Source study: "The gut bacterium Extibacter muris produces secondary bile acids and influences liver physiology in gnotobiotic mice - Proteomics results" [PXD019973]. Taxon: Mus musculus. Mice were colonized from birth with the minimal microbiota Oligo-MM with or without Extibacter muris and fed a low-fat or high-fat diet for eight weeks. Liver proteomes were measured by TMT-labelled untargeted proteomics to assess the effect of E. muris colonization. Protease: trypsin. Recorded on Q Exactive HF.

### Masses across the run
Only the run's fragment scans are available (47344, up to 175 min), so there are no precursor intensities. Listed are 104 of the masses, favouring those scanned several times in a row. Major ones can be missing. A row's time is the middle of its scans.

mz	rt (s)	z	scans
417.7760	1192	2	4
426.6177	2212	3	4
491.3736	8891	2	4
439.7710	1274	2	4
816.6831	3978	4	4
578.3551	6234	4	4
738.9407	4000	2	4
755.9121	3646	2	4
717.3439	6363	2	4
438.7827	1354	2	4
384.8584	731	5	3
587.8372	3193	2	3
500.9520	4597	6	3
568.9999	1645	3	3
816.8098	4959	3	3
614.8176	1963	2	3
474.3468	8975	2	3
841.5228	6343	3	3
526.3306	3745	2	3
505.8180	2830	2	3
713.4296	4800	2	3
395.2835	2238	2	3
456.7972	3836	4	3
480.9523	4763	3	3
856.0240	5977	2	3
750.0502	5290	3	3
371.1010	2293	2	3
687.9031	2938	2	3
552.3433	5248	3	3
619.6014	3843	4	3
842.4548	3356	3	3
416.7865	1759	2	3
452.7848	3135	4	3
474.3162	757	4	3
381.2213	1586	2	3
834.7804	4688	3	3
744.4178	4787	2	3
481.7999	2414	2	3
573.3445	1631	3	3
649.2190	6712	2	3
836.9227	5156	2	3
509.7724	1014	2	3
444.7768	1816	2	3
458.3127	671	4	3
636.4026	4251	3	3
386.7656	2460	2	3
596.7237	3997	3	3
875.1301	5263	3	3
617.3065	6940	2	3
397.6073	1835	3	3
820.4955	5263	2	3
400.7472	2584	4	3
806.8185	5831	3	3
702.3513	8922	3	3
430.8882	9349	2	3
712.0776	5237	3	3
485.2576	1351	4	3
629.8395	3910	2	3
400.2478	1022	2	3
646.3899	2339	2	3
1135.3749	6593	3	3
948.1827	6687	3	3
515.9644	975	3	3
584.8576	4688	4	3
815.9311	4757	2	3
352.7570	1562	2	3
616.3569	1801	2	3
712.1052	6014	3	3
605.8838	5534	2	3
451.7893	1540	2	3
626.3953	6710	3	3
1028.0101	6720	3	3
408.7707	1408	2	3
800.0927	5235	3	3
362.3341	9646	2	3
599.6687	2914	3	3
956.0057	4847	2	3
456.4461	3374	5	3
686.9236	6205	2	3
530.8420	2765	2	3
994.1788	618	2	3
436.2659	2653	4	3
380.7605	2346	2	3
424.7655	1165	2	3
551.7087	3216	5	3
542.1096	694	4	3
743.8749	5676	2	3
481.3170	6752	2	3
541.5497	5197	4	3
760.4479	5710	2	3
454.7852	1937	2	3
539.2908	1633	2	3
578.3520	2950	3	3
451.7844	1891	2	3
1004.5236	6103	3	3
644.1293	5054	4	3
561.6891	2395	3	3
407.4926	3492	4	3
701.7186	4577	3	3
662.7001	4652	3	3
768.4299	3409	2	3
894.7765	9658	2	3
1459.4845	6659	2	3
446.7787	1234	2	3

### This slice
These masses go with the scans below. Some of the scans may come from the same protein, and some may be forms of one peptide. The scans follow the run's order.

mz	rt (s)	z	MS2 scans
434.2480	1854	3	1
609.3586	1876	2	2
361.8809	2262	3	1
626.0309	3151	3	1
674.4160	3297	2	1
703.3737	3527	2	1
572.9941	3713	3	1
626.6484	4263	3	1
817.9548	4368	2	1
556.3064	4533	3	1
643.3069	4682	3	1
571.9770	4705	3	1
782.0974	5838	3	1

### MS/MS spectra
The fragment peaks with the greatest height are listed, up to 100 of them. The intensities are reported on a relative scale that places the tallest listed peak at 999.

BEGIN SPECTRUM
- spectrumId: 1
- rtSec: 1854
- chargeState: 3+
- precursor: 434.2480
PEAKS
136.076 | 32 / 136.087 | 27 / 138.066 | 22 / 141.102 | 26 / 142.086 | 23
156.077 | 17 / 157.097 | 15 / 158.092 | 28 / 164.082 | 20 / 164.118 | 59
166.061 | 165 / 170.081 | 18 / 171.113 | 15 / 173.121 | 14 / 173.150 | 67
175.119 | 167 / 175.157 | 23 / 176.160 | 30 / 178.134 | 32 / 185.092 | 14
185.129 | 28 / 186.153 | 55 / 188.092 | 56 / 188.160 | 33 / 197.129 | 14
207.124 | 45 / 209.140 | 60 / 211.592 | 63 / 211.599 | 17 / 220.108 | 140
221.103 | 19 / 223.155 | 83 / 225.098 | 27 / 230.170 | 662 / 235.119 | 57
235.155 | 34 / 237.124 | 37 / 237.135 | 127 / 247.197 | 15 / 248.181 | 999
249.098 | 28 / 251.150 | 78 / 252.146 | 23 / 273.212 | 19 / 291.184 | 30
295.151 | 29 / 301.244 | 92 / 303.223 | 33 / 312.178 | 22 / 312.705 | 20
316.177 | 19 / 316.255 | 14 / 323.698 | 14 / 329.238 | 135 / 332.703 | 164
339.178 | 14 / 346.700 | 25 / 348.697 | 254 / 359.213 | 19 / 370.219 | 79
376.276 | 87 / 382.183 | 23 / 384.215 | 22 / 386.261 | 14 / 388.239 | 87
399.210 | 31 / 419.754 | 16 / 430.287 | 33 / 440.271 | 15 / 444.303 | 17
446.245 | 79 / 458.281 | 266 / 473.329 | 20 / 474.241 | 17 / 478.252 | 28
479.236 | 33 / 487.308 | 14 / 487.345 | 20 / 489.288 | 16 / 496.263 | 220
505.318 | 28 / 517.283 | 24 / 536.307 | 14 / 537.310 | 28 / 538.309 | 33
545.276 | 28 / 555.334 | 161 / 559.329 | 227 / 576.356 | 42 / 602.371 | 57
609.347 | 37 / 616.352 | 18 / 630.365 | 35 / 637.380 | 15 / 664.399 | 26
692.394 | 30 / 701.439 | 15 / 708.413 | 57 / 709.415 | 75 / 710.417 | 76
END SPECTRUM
Marked peaks:
158.092 → y(1)-NH3
175.119 → y(1)
230.170 → intact tag
295.151 → y(2)-NH3
301.244 → a(1)
312.178 → y(2)
329.238 → b(1)
346.700 → b(4)²⁺
382.183 → y(3)-NH3
399.210 → y(3)
430.287 → a(2)
440.271 → b(2)-H2O
458.281 → b(2)
478.252 → y(4)-H2O
479.236 → y(4)-NH3
496.263 → y(4)
555.334 → b(3)
609.347 → y(5)
664.399 → a(4)
692.394 → b(4)
Matches:
1. (tmt)-VEPHLPSHR (prob. 99%)
From: Dipeptidyl peptidase 4 (Dpp4, P28843)

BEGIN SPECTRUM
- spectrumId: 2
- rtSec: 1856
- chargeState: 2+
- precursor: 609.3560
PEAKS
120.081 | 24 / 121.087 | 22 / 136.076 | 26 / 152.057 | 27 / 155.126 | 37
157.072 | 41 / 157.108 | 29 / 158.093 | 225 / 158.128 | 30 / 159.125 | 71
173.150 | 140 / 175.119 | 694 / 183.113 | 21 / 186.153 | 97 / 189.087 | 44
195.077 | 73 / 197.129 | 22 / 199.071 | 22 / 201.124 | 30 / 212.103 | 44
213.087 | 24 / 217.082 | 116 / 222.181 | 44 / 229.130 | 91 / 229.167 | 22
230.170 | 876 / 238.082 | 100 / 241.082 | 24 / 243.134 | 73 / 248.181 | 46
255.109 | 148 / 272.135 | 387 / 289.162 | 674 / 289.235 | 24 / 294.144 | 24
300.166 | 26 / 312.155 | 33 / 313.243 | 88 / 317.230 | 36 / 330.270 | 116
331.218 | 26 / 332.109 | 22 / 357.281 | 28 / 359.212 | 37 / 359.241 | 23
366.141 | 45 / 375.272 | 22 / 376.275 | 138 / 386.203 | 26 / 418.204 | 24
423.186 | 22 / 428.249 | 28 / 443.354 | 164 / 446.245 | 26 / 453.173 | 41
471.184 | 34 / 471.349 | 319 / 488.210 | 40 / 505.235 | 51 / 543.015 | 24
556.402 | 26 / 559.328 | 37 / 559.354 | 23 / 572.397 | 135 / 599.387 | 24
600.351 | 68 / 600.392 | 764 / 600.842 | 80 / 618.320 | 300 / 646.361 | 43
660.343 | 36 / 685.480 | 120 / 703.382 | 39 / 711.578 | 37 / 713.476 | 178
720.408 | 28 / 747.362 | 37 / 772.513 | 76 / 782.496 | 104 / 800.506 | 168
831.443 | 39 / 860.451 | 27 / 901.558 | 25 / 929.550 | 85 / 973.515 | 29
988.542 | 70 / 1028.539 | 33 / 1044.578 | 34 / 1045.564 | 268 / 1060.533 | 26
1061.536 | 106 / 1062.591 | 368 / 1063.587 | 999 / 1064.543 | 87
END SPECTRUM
Marked peaks:
157.108 → y(1)-H2O
158.093 → y(1)-NH3
175.119 → y(1)
183.113 → internal LS-H2O
189.087 → internal SE-CO
199.071 → internal SE-H2O
201.124 → internal LS
217.082 → internal SE
230.170 → intact tag
243.134 → internal LE
272.135 → y(2)-NH3
289.162 → y(2)
330.270 → a(1)
418.204 → y(3)
443.354 → a(2)
471.349 → b(2)
488.210 → y(4)-NH3
505.235 → y(4)
572.397 → a(3)
600.351 → prec-H2O²⁺
600.392 → b(3)
600.842 → prec-NH3²⁺
618.320 → y(5)
685.480 → a(4)
713.476 → b(4)
747.362 → y(6)
772.513 → a(5)
782.496 → b(5)-H2O
800.506 → b(5)
860.451 → y(7)
901.558 → a(6)
929.550 → b(6)
Matches:
1. K(tmt)LELSENR (prob. 70%)
2. (tmt)-KLELSENR (prob. 20%)
These differ only in where the modification sits.
From: Acidic leucine-rich nuclear phosphoprotein 32 family member A (Anp32a, O35381) (or a close relative)

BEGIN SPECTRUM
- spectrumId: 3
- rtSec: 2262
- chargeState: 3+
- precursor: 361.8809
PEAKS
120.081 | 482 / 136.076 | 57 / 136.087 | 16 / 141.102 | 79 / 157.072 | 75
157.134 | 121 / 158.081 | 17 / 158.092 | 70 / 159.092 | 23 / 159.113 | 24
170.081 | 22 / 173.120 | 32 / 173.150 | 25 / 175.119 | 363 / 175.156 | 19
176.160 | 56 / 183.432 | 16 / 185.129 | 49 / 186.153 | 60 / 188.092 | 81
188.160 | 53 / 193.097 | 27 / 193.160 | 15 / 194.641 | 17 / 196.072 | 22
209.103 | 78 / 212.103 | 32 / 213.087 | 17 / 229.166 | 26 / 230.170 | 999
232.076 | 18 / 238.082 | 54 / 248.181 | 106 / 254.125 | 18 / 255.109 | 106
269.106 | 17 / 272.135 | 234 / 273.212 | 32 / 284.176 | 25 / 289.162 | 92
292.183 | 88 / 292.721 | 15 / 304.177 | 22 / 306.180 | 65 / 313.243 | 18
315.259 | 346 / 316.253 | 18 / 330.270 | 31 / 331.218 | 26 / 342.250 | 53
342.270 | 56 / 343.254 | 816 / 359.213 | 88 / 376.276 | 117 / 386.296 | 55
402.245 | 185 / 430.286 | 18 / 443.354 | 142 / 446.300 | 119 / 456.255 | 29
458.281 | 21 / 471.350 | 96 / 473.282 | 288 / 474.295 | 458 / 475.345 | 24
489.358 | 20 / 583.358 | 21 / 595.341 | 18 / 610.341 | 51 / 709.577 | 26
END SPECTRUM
Marked peaks:
157.134 → internal AI-CO
158.092 → y(1)-NH3
175.119 → y(1)
185.129 → internal AI
209.103 → internal HA
230.170 → intact tag
269.106 → internal MH
272.135 → y(2)-NH3
289.162 → y(2)
306.180 → b(3)²⁺
315.259 → a(1)
343.254 → b(1)
402.245 → y(3)
446.300 → a(2)
456.255 → y(4)-NH3
473.282 → y(4)
474.295 → b(2)
583.358 → a(3)
610.341 → y(5)
Matches:
1. (tmt)-IMHAINR (prob. 99%)
From: Dipeptidyl peptidase 4 (Dpp4, P28843)

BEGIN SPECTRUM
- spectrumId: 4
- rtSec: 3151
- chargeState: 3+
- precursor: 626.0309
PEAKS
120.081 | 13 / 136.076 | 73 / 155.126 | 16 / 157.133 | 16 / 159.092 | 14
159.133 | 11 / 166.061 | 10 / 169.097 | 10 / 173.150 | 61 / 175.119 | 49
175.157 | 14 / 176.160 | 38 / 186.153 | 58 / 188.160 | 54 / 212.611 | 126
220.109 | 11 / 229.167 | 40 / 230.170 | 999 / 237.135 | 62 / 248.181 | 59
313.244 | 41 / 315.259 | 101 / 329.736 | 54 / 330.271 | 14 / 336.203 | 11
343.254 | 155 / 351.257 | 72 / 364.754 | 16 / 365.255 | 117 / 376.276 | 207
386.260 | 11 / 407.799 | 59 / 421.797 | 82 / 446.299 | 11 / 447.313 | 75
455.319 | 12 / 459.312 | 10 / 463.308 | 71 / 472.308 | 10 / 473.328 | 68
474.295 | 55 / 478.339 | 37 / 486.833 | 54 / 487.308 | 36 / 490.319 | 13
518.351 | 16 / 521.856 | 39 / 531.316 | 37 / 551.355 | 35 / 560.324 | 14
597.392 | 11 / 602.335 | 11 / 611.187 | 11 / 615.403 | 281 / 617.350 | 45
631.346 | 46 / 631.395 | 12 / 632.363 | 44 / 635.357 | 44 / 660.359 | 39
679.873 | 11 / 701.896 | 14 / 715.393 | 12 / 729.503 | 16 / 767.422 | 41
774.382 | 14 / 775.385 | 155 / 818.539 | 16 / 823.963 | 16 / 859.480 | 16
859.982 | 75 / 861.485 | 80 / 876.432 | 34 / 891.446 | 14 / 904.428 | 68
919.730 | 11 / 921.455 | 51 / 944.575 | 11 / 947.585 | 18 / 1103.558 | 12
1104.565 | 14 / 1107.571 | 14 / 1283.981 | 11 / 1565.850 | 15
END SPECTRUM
Marked peaks:
230.170 → intact tag
315.259 → a(1)
343.254 → b(1)
376.276 → y(1)
446.299 → a(2)
447.313 → y(2)
474.295 → b(2)
486.833 → y(5)²⁺
518.351 → y(3)
531.316 → b(3)
551.355 → y(6)²⁺
597.392 → y(4)-H2O
602.335 → internal DEK(tmt)
615.403 → y(4)
631.346 → b(7)²⁺
632.363 → a(4)
660.359 → b(4)
679.873 → b(8)²⁺
701.896 → y(9)²⁺
715.393 → b(9)²⁺
767.422 → y(10)²⁺
775.385 → b(5)
876.432 → a(6)
904.428 → b(6)
Matches:
1. (tmt)-LMGEDEK(tmt)PAAK(tmt) (prob. 99%)
From: Prefoldin subunit 2 (Pfdn2, O70591)

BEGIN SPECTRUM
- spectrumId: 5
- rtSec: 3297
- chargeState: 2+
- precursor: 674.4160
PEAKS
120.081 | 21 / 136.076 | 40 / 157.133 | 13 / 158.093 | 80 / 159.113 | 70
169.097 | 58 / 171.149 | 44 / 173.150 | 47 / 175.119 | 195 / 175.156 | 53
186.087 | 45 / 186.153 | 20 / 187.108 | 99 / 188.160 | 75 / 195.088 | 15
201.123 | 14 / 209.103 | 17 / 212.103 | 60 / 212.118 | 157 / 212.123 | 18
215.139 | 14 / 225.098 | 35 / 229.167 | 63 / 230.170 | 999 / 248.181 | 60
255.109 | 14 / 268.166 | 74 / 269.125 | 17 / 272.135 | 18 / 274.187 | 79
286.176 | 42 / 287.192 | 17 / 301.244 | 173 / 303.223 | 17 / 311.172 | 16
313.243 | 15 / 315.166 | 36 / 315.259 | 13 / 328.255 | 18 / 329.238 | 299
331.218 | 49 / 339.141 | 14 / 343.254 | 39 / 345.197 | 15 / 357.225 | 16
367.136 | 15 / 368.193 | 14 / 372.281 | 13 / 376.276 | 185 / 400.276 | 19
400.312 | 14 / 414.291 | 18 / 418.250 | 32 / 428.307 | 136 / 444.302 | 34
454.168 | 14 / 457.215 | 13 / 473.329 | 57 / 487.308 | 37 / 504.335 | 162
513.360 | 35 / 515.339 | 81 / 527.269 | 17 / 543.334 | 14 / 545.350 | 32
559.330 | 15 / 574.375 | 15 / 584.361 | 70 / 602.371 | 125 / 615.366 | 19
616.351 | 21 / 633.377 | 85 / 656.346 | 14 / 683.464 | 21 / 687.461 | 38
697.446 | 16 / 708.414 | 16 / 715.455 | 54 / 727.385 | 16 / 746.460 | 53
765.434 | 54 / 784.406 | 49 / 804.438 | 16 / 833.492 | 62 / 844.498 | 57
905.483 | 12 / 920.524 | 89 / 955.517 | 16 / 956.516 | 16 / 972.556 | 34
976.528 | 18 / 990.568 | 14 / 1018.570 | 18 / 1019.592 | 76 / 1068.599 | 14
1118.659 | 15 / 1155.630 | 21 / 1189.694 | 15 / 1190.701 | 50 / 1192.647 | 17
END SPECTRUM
Marked peaks:
230.170 → intact tag
301.244 → a(1)
329.238 → b(1)
376.276 → y(1)
400.312 → a(2)
428.307 → b(2)
487.308 → y(2)-NH3
504.335 → y(2)
515.339 → b(3)
574.375 → a(4)
584.361 → b(4)-H2O
602.371 → b(4)
615.366 → y(3)-H2O
616.351 → y(3)-NH3
633.377 → y(3)
687.461 → a(5)
697.446 → b(5)-H2O
715.455 → b(5)
746.460 → y(4)
833.492 → y(5)
844.498 → b(6)
920.524 → y(6)
972.556 → b(7)
1019.592 → y(7)
Matches:
1. (tmt)-VVSSIEQK(tmt) (prob. 99%)
From: 14-3-3 protein zeta/delta (Ywhaz, P63101)

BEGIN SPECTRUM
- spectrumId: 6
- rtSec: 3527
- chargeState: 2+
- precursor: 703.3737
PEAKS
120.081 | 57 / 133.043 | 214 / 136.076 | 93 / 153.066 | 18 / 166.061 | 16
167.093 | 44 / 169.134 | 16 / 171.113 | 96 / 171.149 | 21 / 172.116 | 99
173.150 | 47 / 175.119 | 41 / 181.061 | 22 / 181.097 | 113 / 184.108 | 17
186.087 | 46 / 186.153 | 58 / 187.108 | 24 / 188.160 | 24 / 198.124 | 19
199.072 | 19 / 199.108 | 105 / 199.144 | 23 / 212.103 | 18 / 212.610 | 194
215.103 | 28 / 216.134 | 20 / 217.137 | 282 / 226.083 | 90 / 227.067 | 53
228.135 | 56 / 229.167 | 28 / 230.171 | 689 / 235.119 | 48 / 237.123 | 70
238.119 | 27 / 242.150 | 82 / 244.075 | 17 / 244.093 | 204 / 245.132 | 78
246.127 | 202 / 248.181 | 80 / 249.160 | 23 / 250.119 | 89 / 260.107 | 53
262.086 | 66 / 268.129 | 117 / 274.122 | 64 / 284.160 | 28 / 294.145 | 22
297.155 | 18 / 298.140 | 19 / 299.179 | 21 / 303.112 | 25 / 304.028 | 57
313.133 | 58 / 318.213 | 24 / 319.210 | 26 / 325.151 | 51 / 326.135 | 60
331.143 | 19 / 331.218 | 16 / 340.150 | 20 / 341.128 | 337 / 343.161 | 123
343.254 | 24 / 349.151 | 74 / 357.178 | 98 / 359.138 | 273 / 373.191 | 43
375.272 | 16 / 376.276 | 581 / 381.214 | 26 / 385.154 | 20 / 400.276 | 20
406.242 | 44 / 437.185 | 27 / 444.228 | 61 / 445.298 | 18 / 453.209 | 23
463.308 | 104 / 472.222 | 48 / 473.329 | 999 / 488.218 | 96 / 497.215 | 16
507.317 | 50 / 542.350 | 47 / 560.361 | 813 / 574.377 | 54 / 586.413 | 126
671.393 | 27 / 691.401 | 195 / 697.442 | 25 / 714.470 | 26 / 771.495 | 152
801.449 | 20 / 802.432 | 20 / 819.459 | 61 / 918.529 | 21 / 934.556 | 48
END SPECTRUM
Marked peaks:
217.137 → a(2)
230.171 → intact tag
245.132 → b(2)
343.161 → internal QDV
357.178 → internal LQD
373.191 → b(3)
376.276 → y(1)
445.298 → y(2)-H2O
463.308 → y(2)
488.218 → b(4)
542.350 → y(3)-H2O
560.361 → y(3)
691.401 → y(4)
801.449 → y(5)-H2O
802.432 → y(5)-NH3
819.459 → y(5)
918.529 → y(6)
Matches:
1. MLQDVQMPSK(tmt) (prob. 99%)
From: Dipeptidyl peptidase 4 (Dpp4, P28843)

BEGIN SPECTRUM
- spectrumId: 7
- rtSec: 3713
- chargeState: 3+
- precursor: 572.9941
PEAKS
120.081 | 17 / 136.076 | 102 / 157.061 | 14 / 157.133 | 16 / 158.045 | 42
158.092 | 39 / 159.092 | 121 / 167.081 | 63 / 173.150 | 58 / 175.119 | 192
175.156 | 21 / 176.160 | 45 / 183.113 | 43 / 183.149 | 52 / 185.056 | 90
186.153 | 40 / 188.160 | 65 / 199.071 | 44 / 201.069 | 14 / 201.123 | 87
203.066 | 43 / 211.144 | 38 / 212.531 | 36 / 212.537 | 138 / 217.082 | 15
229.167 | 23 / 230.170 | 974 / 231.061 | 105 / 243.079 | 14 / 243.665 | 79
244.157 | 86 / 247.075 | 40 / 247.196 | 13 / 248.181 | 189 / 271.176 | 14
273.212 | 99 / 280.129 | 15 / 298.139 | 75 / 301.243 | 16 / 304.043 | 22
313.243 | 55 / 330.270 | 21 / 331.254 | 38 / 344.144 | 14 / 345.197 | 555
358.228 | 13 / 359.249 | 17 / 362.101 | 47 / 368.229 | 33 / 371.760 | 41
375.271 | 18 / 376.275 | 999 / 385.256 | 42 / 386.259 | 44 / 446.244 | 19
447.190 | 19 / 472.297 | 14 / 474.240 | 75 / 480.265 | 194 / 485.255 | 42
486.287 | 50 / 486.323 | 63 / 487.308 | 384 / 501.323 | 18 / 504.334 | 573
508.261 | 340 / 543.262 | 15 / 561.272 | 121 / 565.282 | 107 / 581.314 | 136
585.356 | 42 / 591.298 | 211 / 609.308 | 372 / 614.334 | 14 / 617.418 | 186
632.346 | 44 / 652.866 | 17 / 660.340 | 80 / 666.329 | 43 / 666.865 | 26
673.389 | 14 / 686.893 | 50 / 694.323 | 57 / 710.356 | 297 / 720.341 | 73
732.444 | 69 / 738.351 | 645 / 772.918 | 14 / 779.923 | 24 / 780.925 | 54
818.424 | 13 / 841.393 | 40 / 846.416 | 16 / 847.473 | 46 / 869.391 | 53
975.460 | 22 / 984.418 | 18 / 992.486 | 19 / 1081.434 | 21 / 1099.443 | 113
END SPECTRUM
Marked peaks:
158.092 → y(1)-NH3
159.092 → imm W
175.119 → y(1)
230.170 → intact tag
271.176 → y(2)-NH3
345.197 → b(1)
368.229 → y(3)-NH3
371.760 → y(4)²⁺
385.256 → y(3)
446.244 → a(2)
474.240 → b(2)
543.262 → b(3)-H2O
561.272 → b(3)
632.346 → a(4)
660.340 → b(4)
666.865 → b(7)²⁺
686.893 → y(9)²⁺
818.424 → a(5)
846.416 → b(5)
975.460 → b(6)
Matches:
1. (tmt)-DESVWEK(tmt)PLR (prob. 90%)
From: Cytochrome P450 2D9 (Cyp2d9, P11714)

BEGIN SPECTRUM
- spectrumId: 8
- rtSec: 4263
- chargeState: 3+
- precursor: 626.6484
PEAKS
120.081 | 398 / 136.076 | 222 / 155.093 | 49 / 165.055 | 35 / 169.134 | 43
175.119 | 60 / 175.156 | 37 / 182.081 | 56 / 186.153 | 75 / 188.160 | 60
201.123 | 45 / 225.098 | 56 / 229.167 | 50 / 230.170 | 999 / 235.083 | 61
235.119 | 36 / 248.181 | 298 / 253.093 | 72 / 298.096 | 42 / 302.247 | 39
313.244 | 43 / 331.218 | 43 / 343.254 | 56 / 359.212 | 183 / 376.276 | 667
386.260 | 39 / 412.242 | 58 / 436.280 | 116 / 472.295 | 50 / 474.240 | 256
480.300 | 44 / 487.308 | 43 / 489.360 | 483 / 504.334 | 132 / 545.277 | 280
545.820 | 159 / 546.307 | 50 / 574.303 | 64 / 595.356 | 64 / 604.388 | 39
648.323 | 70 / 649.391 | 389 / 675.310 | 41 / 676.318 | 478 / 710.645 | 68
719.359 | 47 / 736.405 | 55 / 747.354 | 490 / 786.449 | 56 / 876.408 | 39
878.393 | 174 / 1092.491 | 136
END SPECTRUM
Marked peaks:
225.098 → internal DH-CO
230.170 → intact tag
253.093 → internal DH
298.096 → internal HC(cam)
331.218 → a(1)
359.212 → b(1)
376.276 → y(1)
474.240 → b(2)
489.360 → y(2)
545.277 → b(3)
648.323 → a(4)
649.391 → y(3)
676.318 → b(4)
719.359 → a(5)
747.354 → b(5)
786.449 → y(4)
878.393 → b(6)
1092.491 → b(8)
Matches:
1. (tmt)-EDAMAMVDHC(cam)LK(tmt) (prob. 99%)
From: Matrin-3 (Matr3, Q8K310)

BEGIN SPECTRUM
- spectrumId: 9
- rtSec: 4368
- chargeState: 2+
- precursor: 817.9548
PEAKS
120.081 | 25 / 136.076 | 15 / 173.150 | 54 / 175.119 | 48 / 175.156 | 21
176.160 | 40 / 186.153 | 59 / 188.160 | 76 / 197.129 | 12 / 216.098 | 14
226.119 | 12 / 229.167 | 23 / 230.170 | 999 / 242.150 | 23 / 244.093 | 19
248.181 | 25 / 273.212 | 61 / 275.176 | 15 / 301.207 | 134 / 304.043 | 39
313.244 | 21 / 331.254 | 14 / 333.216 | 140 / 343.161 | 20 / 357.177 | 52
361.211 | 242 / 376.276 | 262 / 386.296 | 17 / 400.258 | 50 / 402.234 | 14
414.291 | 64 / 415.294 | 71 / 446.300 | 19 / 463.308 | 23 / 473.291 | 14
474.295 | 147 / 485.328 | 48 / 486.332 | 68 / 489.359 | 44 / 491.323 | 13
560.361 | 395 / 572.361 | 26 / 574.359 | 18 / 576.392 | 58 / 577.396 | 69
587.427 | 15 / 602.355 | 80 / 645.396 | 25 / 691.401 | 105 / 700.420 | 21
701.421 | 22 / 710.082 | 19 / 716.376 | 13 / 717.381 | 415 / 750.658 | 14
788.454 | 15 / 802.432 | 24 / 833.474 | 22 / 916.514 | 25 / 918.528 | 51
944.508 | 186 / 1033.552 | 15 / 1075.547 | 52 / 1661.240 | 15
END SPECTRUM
Compared with scan 6, this peptide measures about 229.16 Da heavier. Shared peaks include that scan's y(1), y(2), y(3), y(4) and y(6). Shifted by that mass: scan 6's b(2) to 474.295, b(3) to 602.355, b(4) to 717.381.
Marked peaks:
216.098 → internal QD-CO
230.170 → intact tag
242.150 → internal LQ
244.093 → internal QD
333.216 → a(1)
343.161 → internal QDV
357.177 → internal LQD
361.211 → b(1)
376.276 → y(1)
446.300 → a(2)
463.308 → y(2)
474.295 → b(2)
560.361 → y(3)
574.359 → a(3)
602.355 → b(3)
691.401 → y(4)
717.381 → b(4)
802.432 → y(5)-NH3
916.514 → a(6)
918.528 → y(6)
944.508 → b(6)
1033.552 → y(7)
1075.547 → b(7)
Matches:
1. (tmt)-MLQDVQMPSK(tmt) (prob. 99%)
From: Dipeptidyl peptidase 4 (Dpp4, P28843)
Likely also present: (tmt)-ALASQLQDSLK(tmt) (2+, m/z 816.49): b(2) 414.291, b(3) 485.328, y(2) 489.359, b(4) 572.361, y(3) 576.392, b(5) 700.420

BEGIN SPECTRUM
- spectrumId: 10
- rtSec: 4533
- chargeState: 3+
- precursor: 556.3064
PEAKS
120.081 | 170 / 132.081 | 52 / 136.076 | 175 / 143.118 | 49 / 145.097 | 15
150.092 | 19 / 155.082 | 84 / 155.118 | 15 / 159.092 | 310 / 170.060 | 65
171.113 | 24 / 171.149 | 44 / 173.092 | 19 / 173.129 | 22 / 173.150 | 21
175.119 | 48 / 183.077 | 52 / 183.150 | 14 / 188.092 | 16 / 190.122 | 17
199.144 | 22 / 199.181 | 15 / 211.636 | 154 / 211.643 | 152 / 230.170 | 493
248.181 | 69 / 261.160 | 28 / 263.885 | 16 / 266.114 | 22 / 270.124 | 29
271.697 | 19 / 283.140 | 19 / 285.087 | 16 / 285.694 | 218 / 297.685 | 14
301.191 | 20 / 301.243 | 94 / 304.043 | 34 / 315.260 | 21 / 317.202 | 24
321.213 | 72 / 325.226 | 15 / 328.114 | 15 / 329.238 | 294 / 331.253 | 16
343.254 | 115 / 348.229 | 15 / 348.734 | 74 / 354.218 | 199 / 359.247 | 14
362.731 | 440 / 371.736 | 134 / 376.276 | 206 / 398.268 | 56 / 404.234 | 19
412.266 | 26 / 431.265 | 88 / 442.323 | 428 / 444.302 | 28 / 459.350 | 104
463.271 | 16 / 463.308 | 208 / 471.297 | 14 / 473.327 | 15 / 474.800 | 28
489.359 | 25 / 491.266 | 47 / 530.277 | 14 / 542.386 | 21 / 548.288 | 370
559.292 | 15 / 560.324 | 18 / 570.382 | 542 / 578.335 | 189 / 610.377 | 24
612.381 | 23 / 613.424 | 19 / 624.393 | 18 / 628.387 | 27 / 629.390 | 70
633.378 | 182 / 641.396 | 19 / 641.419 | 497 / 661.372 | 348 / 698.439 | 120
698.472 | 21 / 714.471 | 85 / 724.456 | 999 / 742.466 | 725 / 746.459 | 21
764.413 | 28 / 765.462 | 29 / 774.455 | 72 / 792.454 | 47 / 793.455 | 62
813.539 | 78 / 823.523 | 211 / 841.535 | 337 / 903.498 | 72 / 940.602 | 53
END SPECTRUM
Marked peaks:
159.092 → imm W
230.170 → intact tag
317.202 → b(1)
359.247 → y(1)-NH3
376.276 → y(1)
404.234 → b(2)
463.271 → a(3)
463.308 → y(2)
491.266 → b(3)
530.277 → b(4)-H2O
548.288 → b(4)
560.324 → y(3)-H2O
578.335 → y(3)
633.378 → a(5)
661.372 → b(5)
746.459 → a(6)
764.413 → y(4)
774.455 → b(6)
903.498 → b(7)
Matches:
1. (tmt)-SSSGLLEWDSK(tmt) (prob. 99%)
From: Heterogeneous nuclear ribonucleoprotein L (Hnrnpl, Q8R081)

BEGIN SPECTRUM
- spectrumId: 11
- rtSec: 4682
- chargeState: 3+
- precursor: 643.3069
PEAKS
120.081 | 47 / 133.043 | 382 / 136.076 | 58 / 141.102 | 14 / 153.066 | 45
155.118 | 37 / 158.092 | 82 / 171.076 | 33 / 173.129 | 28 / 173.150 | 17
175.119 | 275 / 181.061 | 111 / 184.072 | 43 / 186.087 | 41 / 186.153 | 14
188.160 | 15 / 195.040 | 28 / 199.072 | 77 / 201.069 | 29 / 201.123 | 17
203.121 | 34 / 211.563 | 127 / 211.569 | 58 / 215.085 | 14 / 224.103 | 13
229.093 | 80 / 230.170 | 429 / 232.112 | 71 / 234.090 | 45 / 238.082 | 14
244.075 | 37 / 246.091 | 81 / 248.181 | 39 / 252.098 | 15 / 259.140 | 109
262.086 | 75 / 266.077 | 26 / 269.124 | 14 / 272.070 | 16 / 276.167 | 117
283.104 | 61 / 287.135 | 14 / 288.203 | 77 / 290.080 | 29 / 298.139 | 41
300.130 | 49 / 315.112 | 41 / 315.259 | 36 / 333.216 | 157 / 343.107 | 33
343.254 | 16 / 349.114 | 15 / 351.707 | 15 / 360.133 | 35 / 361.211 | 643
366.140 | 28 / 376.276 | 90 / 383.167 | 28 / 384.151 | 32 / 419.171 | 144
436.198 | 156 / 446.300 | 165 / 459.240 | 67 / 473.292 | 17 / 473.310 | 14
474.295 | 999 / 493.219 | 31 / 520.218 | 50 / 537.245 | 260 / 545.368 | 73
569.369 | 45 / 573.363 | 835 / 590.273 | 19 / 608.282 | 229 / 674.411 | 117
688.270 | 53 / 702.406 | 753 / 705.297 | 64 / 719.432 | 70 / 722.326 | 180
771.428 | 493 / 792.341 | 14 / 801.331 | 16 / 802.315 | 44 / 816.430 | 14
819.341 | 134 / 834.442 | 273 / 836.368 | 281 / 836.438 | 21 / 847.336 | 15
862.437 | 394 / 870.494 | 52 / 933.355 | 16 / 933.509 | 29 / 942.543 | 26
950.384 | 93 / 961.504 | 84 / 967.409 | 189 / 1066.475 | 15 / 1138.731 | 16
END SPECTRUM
Marked peaks:
133.043 → imm C(cam)
158.092 → y(1)-NH3
175.119 → y(1)
186.087 → internal NA
229.093 → internal NN
230.170 → intact tag
234.090 → internal TC(cam)-CO
244.075 → internal TC(cam)-H2O
246.091 → internal MN
259.140 → y(2)-NH3
262.086 → internal TC(cam)
269.124 → y(4)²⁺
272.070 → internal EC(cam)-H2O
276.167 → y(2)
287.135 → internal NAT
290.080 → internal EC(cam)
300.130 → internal NNA
333.216 → a(1)
360.133 → internal MNN
361.211 → b(1)
419.171 → y(3)-NH3
436.198 → y(3)
446.300 → a(2)
474.295 → b(2)
520.218 → y(4)-NH3
537.245 → y(4)
545.368 → a(3)
573.363 → b(3)
590.273 → y(5)-H2O
608.282 → y(5)
674.411 → a(4)
702.406 → b(4)
705.297 → y(6)-NH3
722.326 → y(6)
819.341 → y(7)-NH3
834.442 → a(5)
836.368 → y(7)
862.437 → b(5)
933.509 → a(6)
950.384 → y(8)-NH3
961.504 → b(6)
967.409 → y(8)
1066.475 → y(9)
Matches:
1. (tmt)-MIVEC(cam)VMNNATC(cam)TR (prob. 99%)
From: Fatty acid-binding protein 5 (Fabp5, Q05816)

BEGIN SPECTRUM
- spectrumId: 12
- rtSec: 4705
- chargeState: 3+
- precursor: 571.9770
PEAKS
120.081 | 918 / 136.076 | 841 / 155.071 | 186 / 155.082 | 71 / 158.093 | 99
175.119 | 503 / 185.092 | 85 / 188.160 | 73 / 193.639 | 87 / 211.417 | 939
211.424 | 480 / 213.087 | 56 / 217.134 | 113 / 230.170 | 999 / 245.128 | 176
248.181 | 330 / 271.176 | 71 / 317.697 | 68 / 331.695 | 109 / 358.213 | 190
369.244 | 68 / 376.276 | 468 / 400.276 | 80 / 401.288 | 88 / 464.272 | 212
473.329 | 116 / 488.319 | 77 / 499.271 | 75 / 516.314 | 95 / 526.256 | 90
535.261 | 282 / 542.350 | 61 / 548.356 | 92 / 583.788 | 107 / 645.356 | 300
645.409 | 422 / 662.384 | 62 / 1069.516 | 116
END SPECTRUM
Marked peaks:
120.081 → imm F
136.076 → imm Y
158.093 → y(1)-NH3
175.119 → y(1)
185.092 → internal DP-CO
193.639 → b(1)²⁺
213.087 → internal DP
217.134 → internal PF-CO
230.170 → intact tag
245.128 → internal PF
271.176 → y(2)-NH3
331.695 → b(3)²⁺
358.213 → internal PFL
401.288 → y(3)
516.314 → b(2)-NH3
526.256 → b(6)-H2O²⁺
535.261 → b(6)²⁺
548.356 → y(4)
583.788 → b(7)²⁺
645.356 → b(3)-NH3
645.409 → y(5)
662.384 → b(3)
1069.516 → b(6)
Matches:
1. (tmt)-RFEYEDPFLIR (prob. 99%)
From: Cytochrome P450 2D9 (Cyp2d9, P11714)

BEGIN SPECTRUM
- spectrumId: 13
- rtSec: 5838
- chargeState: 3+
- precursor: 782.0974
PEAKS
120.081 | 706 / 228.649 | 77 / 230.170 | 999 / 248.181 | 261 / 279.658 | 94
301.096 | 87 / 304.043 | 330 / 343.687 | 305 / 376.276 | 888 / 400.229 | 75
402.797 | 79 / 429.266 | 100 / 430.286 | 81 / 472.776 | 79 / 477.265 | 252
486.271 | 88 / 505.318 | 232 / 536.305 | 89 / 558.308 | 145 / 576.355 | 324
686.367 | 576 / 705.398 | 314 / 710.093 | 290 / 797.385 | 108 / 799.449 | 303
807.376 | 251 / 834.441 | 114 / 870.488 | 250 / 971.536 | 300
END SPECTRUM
Marked peaks:
230.170 → intact tag
376.276 → y(1)
429.266 → b(2)
505.318 → y(2)
558.308 → b(3)
576.355 → y(3)
686.367 → b(4)
705.398 → y(4)
799.449 → b(5)
834.441 → y(5)
870.488 → b(6)
971.536 → b(7)
Matches:
1. (tmt)-AQEQLATALQNLEEAEK(tmt) (prob. 99%)
From: Tropomyosin alpha-4 chain (Tpm4, Q6IRU2)

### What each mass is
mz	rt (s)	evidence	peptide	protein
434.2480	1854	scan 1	(tmt)-VEPHLPSHR	Dpp4
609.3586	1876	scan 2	K(tmt)LELSENR (site uncertain)	Anp32a (or a close relative)
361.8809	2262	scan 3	(tmt)-IMHAINR	Dpp4
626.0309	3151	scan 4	(tmt)-LMGEDEK(tmt)PAAK(tmt)	Pfdn2
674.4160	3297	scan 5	(tmt)-VVSSIEQK(tmt)	Ywhaz
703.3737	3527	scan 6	MLQDVQMPSK(tmt)	Dpp4
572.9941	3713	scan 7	(tmt)-DESVWEK(tmt)PLR	Cyp2d9
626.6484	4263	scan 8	(tmt)-EDAMAMVDHC(cam)LK(tmt)	Matr3
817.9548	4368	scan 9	(tmt)-MLQDVQMPSK(tmt)	Dpp4
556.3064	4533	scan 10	(tmt)-SSSGLLEWDSK(tmt)	Hnrnpl
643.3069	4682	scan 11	(tmt)-MIVEC(cam)VMNNATC(cam)TR	Fabp5
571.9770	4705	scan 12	(tmt)-RFEYEDPFLIR	Cyp2d9
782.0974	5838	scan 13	(tmt)-AQEQLATALQNLEEAEK(tmt)	Tpm4

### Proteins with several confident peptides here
- Scans 1, 3, 6 and 9: 3 peptides of Dipeptidyl peptidase 4 (Dpp4, P28843). These scans cover residues 170-178, 497-506 and 584-590 of its 760 residues.
- Scans 7 and 12: 2 peptides of Cytochrome P450 2D9 (Cyp2d9, P11714). These scans cover residues 197-207 and 408-417 of its 504 residues.